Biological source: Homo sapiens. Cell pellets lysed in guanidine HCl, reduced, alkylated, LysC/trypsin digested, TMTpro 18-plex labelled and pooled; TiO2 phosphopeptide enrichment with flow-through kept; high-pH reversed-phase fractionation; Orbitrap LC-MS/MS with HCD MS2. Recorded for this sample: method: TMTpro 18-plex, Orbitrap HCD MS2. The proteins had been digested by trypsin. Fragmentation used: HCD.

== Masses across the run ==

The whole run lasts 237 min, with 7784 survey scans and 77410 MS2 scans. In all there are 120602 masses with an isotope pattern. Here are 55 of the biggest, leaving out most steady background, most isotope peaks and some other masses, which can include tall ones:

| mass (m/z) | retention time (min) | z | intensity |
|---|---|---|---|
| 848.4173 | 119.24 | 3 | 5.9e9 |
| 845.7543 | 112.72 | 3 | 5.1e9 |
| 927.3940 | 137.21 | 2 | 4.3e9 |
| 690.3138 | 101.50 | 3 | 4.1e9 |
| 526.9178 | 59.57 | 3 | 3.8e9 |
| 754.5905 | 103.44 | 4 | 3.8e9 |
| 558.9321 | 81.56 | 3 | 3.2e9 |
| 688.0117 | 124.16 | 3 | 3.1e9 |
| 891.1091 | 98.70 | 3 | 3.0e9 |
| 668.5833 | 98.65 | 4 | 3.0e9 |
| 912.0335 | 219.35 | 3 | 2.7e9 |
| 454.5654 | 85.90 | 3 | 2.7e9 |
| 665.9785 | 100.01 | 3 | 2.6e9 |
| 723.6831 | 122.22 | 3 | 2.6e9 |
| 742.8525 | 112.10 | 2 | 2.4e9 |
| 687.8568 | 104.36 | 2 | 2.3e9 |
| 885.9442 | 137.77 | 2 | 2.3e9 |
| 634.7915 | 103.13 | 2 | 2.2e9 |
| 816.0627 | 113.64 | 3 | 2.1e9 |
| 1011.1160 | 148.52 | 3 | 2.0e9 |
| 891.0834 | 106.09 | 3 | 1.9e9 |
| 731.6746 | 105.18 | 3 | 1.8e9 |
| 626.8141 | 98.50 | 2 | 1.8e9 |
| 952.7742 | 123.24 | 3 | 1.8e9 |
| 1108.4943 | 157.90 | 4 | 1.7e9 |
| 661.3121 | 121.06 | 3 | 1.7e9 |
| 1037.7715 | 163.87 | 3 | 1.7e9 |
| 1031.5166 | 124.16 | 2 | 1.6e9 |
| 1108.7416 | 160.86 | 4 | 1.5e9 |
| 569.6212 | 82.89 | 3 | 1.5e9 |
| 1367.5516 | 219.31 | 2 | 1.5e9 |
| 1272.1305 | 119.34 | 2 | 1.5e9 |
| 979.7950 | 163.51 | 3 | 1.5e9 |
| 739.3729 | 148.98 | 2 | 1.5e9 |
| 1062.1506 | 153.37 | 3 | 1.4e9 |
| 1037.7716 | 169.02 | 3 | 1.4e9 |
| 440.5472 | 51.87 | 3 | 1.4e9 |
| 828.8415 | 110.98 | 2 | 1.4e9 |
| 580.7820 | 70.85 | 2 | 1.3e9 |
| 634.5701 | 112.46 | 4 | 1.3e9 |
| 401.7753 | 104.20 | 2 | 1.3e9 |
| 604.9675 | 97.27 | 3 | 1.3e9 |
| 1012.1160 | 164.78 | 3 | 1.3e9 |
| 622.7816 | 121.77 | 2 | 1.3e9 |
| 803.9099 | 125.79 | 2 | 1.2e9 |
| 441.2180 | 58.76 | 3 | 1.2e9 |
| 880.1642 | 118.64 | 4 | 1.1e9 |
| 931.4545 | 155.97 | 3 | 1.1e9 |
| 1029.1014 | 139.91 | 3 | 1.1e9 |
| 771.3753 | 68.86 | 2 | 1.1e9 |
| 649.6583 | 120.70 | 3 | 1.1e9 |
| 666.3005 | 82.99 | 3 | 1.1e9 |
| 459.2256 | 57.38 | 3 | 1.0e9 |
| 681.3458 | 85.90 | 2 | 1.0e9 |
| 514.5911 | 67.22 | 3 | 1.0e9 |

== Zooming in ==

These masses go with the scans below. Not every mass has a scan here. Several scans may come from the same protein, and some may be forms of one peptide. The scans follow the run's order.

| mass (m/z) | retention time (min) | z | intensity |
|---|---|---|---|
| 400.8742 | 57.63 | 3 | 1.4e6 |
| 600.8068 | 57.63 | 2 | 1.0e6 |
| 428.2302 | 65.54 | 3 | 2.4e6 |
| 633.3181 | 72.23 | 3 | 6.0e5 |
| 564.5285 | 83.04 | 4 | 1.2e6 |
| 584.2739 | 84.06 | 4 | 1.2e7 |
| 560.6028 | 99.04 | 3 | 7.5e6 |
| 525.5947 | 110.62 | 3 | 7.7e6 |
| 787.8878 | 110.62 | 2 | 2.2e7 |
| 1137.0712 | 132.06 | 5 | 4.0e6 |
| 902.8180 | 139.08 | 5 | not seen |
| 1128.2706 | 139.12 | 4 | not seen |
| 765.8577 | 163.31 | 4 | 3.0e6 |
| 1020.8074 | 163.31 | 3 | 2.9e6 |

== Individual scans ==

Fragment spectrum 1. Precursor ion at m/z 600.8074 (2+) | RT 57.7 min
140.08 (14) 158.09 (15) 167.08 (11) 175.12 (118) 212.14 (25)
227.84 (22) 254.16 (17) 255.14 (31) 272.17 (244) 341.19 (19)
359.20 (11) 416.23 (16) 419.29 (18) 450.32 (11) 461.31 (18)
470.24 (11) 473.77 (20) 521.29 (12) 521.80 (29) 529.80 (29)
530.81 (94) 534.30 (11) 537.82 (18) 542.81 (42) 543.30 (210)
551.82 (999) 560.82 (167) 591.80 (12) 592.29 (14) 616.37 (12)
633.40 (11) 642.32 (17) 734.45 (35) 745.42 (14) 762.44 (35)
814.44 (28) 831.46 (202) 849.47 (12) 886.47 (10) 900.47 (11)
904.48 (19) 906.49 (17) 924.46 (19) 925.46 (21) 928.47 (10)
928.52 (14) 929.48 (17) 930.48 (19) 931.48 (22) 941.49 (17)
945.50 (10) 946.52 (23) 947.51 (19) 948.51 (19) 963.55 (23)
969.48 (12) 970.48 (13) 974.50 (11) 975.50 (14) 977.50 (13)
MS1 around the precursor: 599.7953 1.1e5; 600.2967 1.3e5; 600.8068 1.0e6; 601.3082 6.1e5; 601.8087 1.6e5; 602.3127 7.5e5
Call: (tmtpro)-RATES(ph)PR
Confidence in the match: 0.99
From: Pleckstrin homology-like domain family B member 1 (PHLDB1, Q86UU1)
Peak annotations: y(1)-NH3 at 158.09, y(1) at 175.12, y(2)-H2O at 254.16, y(2)-NH3 at 255.14, y(2) at 272.17, y(3)-H3PO4 at 341.19, b(5)-H3PO4^2+ at 416.23, b(1) at 461.31, y(4)-H3PO4 at 470.24, prec-H3PO4^2+ at 551.82, prec-H2O^2+ at 591.80, prec-NH3^2+ at 592.29, b(3)-NH3 at 616.37, b(3) at 633.40, y(6)-H3PO4 at 642.32, a(4) at 734.45, b(4)-NH3 at 745.42, b(4) at 762.44, b(5)-H3PO4 at 831.46, b(6)-H3PO4 at 928.52

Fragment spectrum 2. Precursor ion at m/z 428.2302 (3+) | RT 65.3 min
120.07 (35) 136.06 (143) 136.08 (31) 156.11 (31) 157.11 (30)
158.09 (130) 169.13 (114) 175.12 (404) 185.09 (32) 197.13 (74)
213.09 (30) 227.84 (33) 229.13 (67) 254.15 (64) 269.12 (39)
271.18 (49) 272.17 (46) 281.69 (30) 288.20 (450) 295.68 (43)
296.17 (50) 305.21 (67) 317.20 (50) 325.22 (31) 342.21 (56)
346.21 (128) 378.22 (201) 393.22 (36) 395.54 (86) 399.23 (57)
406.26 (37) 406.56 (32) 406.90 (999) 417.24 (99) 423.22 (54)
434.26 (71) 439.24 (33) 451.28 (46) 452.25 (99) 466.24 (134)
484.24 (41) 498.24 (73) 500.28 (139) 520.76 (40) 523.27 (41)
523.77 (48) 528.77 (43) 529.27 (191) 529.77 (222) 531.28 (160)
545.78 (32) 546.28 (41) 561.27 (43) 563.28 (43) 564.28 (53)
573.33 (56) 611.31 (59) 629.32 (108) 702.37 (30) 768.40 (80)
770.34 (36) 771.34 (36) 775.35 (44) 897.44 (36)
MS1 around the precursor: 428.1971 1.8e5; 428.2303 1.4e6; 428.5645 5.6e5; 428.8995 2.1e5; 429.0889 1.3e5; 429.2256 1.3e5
Call: (tmtpro)-EREM(ox)ELR
Confidence in the match: 0.99
From: Pleckstrin homology-like domain family B member 1 (PHLDB1, Q86UU1) (or a close relative)
Peak annotations: y(1)-H2O at 157.11, y(1)-NH3 at 158.09, y(1) at 175.12, y(2)-NH3 at 271.18, y(2) at 288.20, b(2)^2+ at 295.68, cleaved tag at 305.21, y(3)-H2O at 399.23, a(1) at 406.26, prec-CH4SO^3+ at 406.90, y(3) at 417.24, b(1) at 434.26, b(5)^2+ at 498.24, y(4)-CH4SO at 500.28, b(6)-H2O^2+ at 545.78, b(6)-H2O^2+ 13C at 546.28, y(4) at 564.28, b(2)-NH3 at 573.33, y(5)-CH4SO at 629.32, b(3)-NH3 at 702.37

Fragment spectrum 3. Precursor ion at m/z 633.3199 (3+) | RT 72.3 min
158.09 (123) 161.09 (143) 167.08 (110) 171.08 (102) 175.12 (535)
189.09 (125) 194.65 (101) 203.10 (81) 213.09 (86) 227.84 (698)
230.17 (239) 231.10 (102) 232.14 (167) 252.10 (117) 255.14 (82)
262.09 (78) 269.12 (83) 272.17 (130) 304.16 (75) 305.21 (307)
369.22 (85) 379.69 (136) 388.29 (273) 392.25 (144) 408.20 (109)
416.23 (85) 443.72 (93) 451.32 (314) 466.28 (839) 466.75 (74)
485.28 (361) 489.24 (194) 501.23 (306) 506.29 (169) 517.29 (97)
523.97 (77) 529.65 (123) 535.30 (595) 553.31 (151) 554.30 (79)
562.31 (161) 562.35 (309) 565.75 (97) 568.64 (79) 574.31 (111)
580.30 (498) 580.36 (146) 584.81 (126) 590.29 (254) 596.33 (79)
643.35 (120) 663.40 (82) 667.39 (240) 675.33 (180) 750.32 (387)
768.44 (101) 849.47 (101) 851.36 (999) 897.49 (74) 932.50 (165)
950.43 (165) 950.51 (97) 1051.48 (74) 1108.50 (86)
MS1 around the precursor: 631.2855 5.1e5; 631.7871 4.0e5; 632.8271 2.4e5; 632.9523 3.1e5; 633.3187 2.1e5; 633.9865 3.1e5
Call: (tmtpro)-SNHDGADETSEK(tmtpro)
Confidence in the match: 0.99
From: Isoform 2 of Protein SET (SET, Q01105-2)
Peak annotations: cleaved tag at 305.21, b(4)^2+ at 379.69, b(1) at 392.25, b(5)^2+ at 408.20, b(6)^2+ at 443.72, y(1) at 451.32, b(7)^2+ at 501.23, b(2) at 506.29, y(2)-H2O at 562.35, b(8)^2+ at 565.75, y(2) at 580.36, b(3) at 643.35, y(3) at 667.39, y(4) at 768.44, y(5) at 897.49

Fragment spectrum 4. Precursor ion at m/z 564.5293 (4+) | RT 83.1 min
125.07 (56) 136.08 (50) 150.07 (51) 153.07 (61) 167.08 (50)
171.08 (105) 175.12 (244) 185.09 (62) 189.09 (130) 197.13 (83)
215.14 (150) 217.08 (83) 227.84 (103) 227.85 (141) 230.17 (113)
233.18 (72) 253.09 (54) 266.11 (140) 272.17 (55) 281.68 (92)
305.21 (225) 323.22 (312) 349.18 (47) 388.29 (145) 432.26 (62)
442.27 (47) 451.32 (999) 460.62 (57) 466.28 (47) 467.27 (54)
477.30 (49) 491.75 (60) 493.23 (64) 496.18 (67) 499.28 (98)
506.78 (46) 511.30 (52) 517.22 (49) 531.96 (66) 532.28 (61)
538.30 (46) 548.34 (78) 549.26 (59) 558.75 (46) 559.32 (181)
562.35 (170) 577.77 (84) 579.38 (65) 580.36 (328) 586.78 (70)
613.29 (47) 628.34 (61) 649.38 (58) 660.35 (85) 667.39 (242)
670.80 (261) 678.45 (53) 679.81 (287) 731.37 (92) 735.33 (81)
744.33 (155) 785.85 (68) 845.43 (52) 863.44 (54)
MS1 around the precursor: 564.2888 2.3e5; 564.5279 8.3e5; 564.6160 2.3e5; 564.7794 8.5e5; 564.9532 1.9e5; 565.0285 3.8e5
Relative to scan 3, the neutral mass is about 357.15 Da heavier. Recurring here: scan 3's y(1), y(2) and y(3). Shifted by that mass, divided by the ion's charge: that scan's b(2) to 863.44 (b(5) here), b(5)^2+ to 586.78 (b(8)^2+ here), b(7)^2+ to 679.81 (b(10)^2+ here), b(8)^2+ to 744.33 (b(11)^2+ here).
Call: (tmtpro)-ELNSN(deam)HDGADETSEK(tmtpro)
Confidence in the match: 0.50
Also possible: (tmtpro)-ELN(deam)SNHDGADETSEK(tmtpro) (confidence 0.45)
These differ only in where the modification sits.
From: Isoform 2 of Protein SET (SET, Q01105-2)
Peak annotations, taking the likeliest candidate: internal TS-H2O at 171.08, internal TS at 189.09, internal SE at 217.08, internal N(deam)H at 253.09, y(2)-H2O^2+ at 281.68, cleaved tag at 305.21, y(1) at 451.32, b(6)-H2O^2+ at 491.75, b(7)-H2O^2+ at 549.26, y(2)-H2O at 562.35, b(8)-H2O^2+ at 577.77, y(2) at 580.36, b(8)^2+ at 586.78, b(9)-H2O^2+ at 613.29, y(3)-H2O at 649.38, y(3) at 667.39, b(10)-H2O^2+ at 670.80, b(10)^2+ at 679.81, b(11)-H2O^2+ at 735.33, b(11)^2+ at 744.33, b(12)-H2O^2+ at 785.85, b(5)-H2O at 845.43, b(5) at 863.44

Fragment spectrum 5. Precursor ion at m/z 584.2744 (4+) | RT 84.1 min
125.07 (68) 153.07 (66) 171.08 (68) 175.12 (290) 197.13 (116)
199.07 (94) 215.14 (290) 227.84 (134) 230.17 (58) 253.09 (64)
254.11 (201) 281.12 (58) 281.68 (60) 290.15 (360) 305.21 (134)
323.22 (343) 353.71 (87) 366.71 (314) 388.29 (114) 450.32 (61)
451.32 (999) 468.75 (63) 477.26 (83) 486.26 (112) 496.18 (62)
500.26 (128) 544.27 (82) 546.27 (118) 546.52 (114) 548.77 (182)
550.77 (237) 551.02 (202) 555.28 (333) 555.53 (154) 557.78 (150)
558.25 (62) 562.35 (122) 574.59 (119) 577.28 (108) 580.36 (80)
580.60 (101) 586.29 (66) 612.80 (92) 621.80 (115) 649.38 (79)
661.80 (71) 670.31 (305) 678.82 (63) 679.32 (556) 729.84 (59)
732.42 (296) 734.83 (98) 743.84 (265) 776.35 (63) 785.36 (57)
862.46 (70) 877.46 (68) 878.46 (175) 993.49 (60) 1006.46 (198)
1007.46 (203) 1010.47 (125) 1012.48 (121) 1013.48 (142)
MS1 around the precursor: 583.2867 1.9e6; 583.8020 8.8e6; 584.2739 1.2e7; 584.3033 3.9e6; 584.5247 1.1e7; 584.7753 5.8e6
Call: (tmtpro)-ELNSNHDGADETS(ph)EK(tmtpro)
Confidence in the match: 0.65
Also possible: (tmtpro)-ELNSNHDGADET(ph)SEK(tmtpro) (confidence 0.30)
These differ only in where the modification sits.
From: Isoform 2 of Protein SET (SET, Q01105-2)
Peak annotations, taking the likeliest candidate: y(2)-H2O^2+ at 281.68, cleaved tag at 305.21, y(1) at 451.32, b(6)^2+ at 500.26, b(7)-H2O^2+ at 548.77, b(7)^2+ at 557.78, y(2)-H2O at 562.35, b(8)-H2O^2+ at 577.28, y(2) at 580.36, b(8)^2+ at 586.29, b(9)-H2O^2+ at 612.80, b(9)^2+ at 621.80, y(3)-H3PO4 at 649.38, b(10)-H2O^2+ at 670.31, b(10)^2+ at 679.32, b(11)-H2O^2+ at 734.83, b(11)^2+ at 743.84, b(12)-H2O^2+ at 785.36, b(5) at 862.46

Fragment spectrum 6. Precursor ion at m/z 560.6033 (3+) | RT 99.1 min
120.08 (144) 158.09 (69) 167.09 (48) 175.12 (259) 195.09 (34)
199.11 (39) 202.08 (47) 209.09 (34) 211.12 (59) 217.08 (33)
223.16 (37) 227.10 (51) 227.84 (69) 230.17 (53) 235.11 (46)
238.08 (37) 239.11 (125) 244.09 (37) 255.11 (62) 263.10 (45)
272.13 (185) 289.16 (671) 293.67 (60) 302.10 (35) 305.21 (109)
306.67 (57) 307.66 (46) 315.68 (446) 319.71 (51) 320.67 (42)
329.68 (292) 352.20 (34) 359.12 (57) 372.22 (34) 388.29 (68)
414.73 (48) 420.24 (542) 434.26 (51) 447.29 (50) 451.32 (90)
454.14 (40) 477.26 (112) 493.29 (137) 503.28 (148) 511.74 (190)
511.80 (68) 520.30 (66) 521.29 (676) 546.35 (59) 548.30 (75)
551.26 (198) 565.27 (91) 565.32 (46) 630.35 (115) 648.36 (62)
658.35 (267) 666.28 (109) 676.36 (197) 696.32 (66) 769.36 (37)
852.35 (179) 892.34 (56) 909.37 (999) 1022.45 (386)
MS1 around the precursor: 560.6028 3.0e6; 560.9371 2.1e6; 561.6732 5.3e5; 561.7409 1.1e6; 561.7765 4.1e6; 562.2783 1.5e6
Call: (tmtpro)-DTHLGGEDFDNR
Confidence in the match: 0.99
From: Heat shock cognate 71 kDa protein (HSPA8, P11142) (or a close relative)
Peak annotations: F immonium at 120.08, y(1)-NH3 at 158.09, y(1) at 175.12, internal TH-CO at 211.12, internal DF-CO at 235.11, internal TH at 239.11, internal GGE at 244.09, internal DF at 263.10, y(2)-NH3 at 272.13, y(2) at 289.16, internal GED at 302.10, cleaved tag at 305.21, b(3)-H2O^2+ at 320.67, b(3)^2+ at 329.68, internal THL at 352.20, internal GGED at 359.12, b(5)^2+ at 414.73, b(1) at 420.24, a(2) at 493.29, b(2)-H2O at 503.28, b(2) at 521.29, y(4) at 551.26, b(8)^2+ at 565.27, a(3) at 630.35, b(3) at 658.35, y(5) at 666.28, b(10)^2+ at 696.32, y(7) at 852.35, y(8)-NH3 at 892.34, y(8) at 909.37, y(9) at 1022.45

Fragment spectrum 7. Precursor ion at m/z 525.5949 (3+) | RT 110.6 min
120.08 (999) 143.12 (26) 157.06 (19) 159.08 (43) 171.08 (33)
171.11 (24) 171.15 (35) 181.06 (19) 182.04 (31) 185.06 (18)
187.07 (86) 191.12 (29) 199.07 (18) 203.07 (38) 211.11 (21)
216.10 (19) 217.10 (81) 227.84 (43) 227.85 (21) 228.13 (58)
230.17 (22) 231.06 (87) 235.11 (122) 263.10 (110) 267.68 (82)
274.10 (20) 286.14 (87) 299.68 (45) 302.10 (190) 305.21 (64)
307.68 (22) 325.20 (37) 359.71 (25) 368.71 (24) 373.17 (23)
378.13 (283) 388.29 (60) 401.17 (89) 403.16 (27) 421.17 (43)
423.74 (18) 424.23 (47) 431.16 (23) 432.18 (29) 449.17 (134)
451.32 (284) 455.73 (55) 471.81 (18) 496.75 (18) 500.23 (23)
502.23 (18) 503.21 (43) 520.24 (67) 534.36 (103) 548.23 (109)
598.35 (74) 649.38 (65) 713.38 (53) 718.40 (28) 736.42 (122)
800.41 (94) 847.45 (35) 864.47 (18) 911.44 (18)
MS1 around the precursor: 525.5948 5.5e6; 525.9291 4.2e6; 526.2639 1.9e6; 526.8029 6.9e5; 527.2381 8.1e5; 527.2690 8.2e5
Call: FDDAVVQSDM(ox)K(tmtpro)
Confidence in the match: 0.99
From: Heat shock cognate 71 kDa protein (HSPA8, P11142)
Peak annotations: F immonium at 120.08, internal AV-CO at 143.12, internal DA-CO at 159.08, internal AV at 171.11, internal SD-H2O at 185.06, internal DA at 187.07, internal SD at 203.07, internal QS at 216.10, internal VQ at 228.13, internal DD at 231.06, a(2) at 235.11, b(2) at 263.10, y(2)-CH4SO^2+ at 267.68, internal DAV at 286.14, y(2)^2+ at 299.68, internal DDA at 302.10, cleaved tag at 305.21, b(3) at 378.13, internal DDAV at 401.17, a(4) at 421.17, b(4)-H2O at 431.16, b(4) at 449.17, y(1) at 451.32, y(5)-H2O^2+ at 455.73, a(5) at 520.24, y(2)-CH4SO at 534.36, b(5) at 548.23, y(2) at 598.35, y(3)-CH4SO at 649.38, y(3) at 713.38, y(4)-CH4SO at 736.42, y(4) at 800.41, y(5)-CH4SO at 864.47, y(5)-NH3 at 911.44

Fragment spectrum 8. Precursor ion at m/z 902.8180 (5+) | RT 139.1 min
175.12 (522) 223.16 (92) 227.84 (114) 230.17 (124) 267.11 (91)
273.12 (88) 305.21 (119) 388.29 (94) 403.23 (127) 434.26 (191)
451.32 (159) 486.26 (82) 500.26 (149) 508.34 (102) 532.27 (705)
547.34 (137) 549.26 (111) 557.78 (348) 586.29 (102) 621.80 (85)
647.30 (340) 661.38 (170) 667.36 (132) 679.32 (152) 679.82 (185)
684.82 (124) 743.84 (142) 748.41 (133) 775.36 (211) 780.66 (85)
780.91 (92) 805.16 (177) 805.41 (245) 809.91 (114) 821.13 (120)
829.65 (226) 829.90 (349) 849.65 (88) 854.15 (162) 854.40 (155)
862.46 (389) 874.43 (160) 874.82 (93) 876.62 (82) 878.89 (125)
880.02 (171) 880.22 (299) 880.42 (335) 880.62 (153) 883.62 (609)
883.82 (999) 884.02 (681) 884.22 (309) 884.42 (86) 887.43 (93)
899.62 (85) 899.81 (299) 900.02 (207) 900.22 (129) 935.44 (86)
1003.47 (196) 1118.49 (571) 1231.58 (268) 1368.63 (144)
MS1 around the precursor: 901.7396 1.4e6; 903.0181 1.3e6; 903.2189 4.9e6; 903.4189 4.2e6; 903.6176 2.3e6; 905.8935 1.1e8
Call: (tmtpro)-ELNSNHDGADETS(ph)EK(tmtpro)EQQEAIEHIDEVQNEIDR
Confidence in the match: 0.60
Also possible: (tmtpro)-ELNSNHDGADET(ph)SEK(tmtpro)EQQEAIEHIDEVQNEIDR (confidence 0.30)
These differ only in where the modification sits.
From: Isoform 2 of Protein SET (SET, Q01105-2)
Peak annotations, taking the likeliest candidate: y(1) at 175.12, y(2)-NH3 at 273.12, cleaved tag at 305.21, y(3) at 403.23, b(1) at 434.26, b(6)^2+ at 500.26, y(4) at 532.27, b(2) at 547.34, b(7)-NH3^2+ at 549.26, b(7)^2+ at 557.78, b(8)^2+ at 586.29, b(9)^2+ at 621.80, b(3) at 661.38, b(10)^2+ at 679.32, b(10)^2+ 13C at 679.82, b(11)^2+ at 743.84, b(4) at 748.41, b(5) at 862.46

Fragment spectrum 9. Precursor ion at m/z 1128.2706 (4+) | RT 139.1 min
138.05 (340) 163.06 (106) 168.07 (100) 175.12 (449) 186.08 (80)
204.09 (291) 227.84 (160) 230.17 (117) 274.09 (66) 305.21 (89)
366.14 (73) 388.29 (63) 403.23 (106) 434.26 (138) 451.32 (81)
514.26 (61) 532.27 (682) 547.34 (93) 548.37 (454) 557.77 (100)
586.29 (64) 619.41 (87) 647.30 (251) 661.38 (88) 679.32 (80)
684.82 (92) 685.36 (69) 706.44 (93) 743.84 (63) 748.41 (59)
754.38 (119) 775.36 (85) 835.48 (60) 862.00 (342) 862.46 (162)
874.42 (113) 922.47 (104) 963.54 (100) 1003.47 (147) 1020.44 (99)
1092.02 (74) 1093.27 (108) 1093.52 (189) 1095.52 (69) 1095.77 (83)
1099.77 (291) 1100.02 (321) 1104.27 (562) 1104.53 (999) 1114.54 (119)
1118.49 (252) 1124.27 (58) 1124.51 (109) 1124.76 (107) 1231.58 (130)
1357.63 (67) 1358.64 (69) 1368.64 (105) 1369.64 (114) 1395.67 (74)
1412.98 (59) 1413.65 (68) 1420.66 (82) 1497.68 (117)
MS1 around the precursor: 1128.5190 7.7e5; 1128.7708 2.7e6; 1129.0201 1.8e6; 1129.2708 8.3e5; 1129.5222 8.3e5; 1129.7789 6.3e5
Call: (tmtpro)-ELNSNHDGADETS(ph)EK(tmtpro)EQQEAIEHIDEVQNEIDR
Confidence in the match: 0.60
Also possible: (tmtpro)-ELNSNHDGADET(ph)SEK(tmtpro)EQQEAIEHIDEVQNEIDR (confidence 0.30)
These differ only in where the modification sits.
From: Isoform 2 of Protein SET (SET, Q01105-2)
Peak annotations, taking the likeliest candidate: y(1) at 175.12, cleaved tag at 305.21, y(3) at 403.23, b(1) at 434.26, y(4)-H2O at 514.26, y(4) at 532.27, b(2) at 547.34, b(7)^2+ at 557.77, b(8)^2+ at 586.29, b(3) at 661.38, b(10)^2+ at 679.32, b(11)^2+ at 743.84, b(4) at 748.41, b(5) at 862.46, b(7) at 1114.54, b(10) at 1357.63, b(10) 13C at 1358.64

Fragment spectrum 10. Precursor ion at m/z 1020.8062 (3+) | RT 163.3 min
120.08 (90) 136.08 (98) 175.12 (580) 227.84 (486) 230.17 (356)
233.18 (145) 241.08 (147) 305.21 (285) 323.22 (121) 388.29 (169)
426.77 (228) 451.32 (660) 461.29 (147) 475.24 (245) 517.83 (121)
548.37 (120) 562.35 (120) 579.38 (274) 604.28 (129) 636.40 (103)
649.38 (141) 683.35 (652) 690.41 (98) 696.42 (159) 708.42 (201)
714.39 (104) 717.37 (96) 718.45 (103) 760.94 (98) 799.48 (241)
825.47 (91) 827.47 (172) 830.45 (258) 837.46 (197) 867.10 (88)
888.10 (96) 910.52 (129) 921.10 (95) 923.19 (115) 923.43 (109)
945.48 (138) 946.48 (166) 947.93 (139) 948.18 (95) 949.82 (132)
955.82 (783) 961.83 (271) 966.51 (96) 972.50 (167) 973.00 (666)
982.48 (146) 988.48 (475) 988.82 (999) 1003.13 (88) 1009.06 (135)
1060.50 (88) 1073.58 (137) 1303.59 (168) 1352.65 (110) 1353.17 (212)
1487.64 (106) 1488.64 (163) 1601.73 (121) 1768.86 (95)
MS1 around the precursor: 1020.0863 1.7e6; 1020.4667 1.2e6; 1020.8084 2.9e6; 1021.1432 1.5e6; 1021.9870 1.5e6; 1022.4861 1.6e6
Call: (tmtpro)-K(tmtpro)N(deam)S(ph)IT(ph)EISDNEDDLLEYHR
Confidence in the match: 0.90
From: Pleckstrin homology-like domain family B member 1 (PHLDB1, Q86UU1)
Peak annotations: Y immonium at 136.08, y(1) at 175.12, cleaved tag at 305.21, b(2)^2+ at 426.77, b(3)-H3PO4^2+ at 461.29, y(3) at 475.24, b(4)-H3PO4^2+ at 517.83, y(4) at 604.28, y(5) at 717.37, y(6) at 830.45, y(7) at 945.48, y(8) at 1060.50, y(10) at 1303.59, y(12)-H2O at 1487.64, y(12)-H2O 13C at 1488.64

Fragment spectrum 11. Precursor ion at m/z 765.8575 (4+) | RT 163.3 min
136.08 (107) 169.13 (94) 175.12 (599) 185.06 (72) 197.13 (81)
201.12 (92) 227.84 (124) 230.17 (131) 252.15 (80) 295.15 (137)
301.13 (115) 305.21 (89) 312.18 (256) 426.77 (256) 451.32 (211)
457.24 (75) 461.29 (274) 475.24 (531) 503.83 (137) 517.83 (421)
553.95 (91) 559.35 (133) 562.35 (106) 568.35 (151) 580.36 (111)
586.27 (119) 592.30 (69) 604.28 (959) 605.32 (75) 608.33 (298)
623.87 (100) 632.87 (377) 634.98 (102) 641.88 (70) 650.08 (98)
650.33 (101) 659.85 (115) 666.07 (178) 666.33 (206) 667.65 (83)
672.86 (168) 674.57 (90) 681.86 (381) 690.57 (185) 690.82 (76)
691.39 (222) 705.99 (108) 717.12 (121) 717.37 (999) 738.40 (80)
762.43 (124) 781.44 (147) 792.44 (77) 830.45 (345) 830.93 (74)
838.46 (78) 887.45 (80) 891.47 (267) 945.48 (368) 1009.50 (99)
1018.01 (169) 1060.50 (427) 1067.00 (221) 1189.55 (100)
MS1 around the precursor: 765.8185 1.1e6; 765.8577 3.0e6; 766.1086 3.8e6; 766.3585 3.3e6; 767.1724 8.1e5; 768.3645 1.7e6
The same neutral mass as scan 10, in a different charge state and at about the same time. Recurring here: that scan's b(2)^2+, y(1), y(3), y(4), y(5), y(6), y(7) and y(8).
Call: (tmtpro)-K(tmtpro)N(deam)S(ph)IT(ph)EISDNEDDLLEYHR
Confidence in the match: 0.90
From: Pleckstrin homology-like domain family B member 1 (PHLDB1, Q86UU1)
Peak annotations: Y immonium at 136.08, y(1) at 175.12, internal IS at 201.12, y(2)-NH3 at 295.15, internal YH at 301.13, cleaved tag at 305.21, y(2) at 312.18, b(2)^2+ at 426.77, b(3)-H3PO4^2+ at 461.29, y(3) at 475.24, b(4)-H3PO4^2+ at 517.83, y(4)-H2O at 586.27, y(4) at 604.28, b(5)-H3PO4^2+ at 608.33, b(6)-H3PO4^2+ at 672.86, y(5) at 717.37, y(6) at 830.45, b(10)-H3PO4^2+ at 887.45, y(7) at 945.48, y(8) at 1060.50, b(13)-H3PO4^2+ at 1067.00, y(9) at 1189.55

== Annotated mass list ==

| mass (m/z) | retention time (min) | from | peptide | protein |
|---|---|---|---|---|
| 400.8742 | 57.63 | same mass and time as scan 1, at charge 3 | (tmtpro)-RATES(ph)PR | PHLDB1 |
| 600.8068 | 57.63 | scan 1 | (tmtpro)-RATES(ph)PR | PHLDB1 |
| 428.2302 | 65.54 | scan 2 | (tmtpro)-EREM(ox)ELR | PHLDB1 (or a close relative) |
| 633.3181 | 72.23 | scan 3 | (tmtpro)-SNHDGADETSEK(tmtpro) | SET |
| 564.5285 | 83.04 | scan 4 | (tmtpro)-ELNSN(deam)HDGADETSEK(tmtpro) (site uncertain) | SET |
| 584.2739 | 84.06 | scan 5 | (tmtpro)-ELNSNHDGADETS(ph)EK(tmtpro) (site uncertain) | SET |
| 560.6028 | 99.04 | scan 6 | (tmtpro)-DTHLGGEDFDNR | HSPA8 (or a close relative) |
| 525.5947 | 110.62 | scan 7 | FDDAVVQSDM(ox)K(tmtpro) | HSPA8 |
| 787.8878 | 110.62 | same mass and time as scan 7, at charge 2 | FDDAVVQSDM(ox)K(tmtpro) | HSPA8 |
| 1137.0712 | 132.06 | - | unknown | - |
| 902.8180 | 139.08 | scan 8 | (tmtpro)-ELNSNHDGADETS(ph)EK(tmtpro)EQQEAIEHIDEVQNEIDR (site uncertain) | SET |
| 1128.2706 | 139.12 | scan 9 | (tmtpro)-ELNSNHDGADETS(ph)EK(tmtpro)EQQEAIEHIDEVQNEIDR (site uncertain) | SET |
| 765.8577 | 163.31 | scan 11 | (tmtpro)-K(tmtpro)N(deam)S(ph)IT(ph)EISDNEDDLLEYHR | PHLDB1 |
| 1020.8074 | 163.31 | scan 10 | (tmtpro)-K(tmtpro)N(deam)S(ph)IT(ph)EISDNEDDLLEYHR | PHLDB1 |

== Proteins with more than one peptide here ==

- Scans 1, 2, 10 and 11: 3 peptides of Pleckstrin homology-like domain family B member 1 (PHLDB1, Q86UU1). These scans cover residues 345-351, 576-594 and 1170-1176 of its 1377 residues. 1 of the peptides could also come from a close relative.
- Scans 3, 4, 5, 8 and 9: 3 peptides of Isoform 2 of Protein SET (SET, Q01105-2). These scans cover residues 12-44 of its 277 residues.
- Scans 6 and 7: 2 peptides of Heat shock cognate 71 kDa protein (HSPA8, P11142). These scans cover residues 78-88 and 225-236 of its 646 residues. 1 of the peptides could also come from a close relative.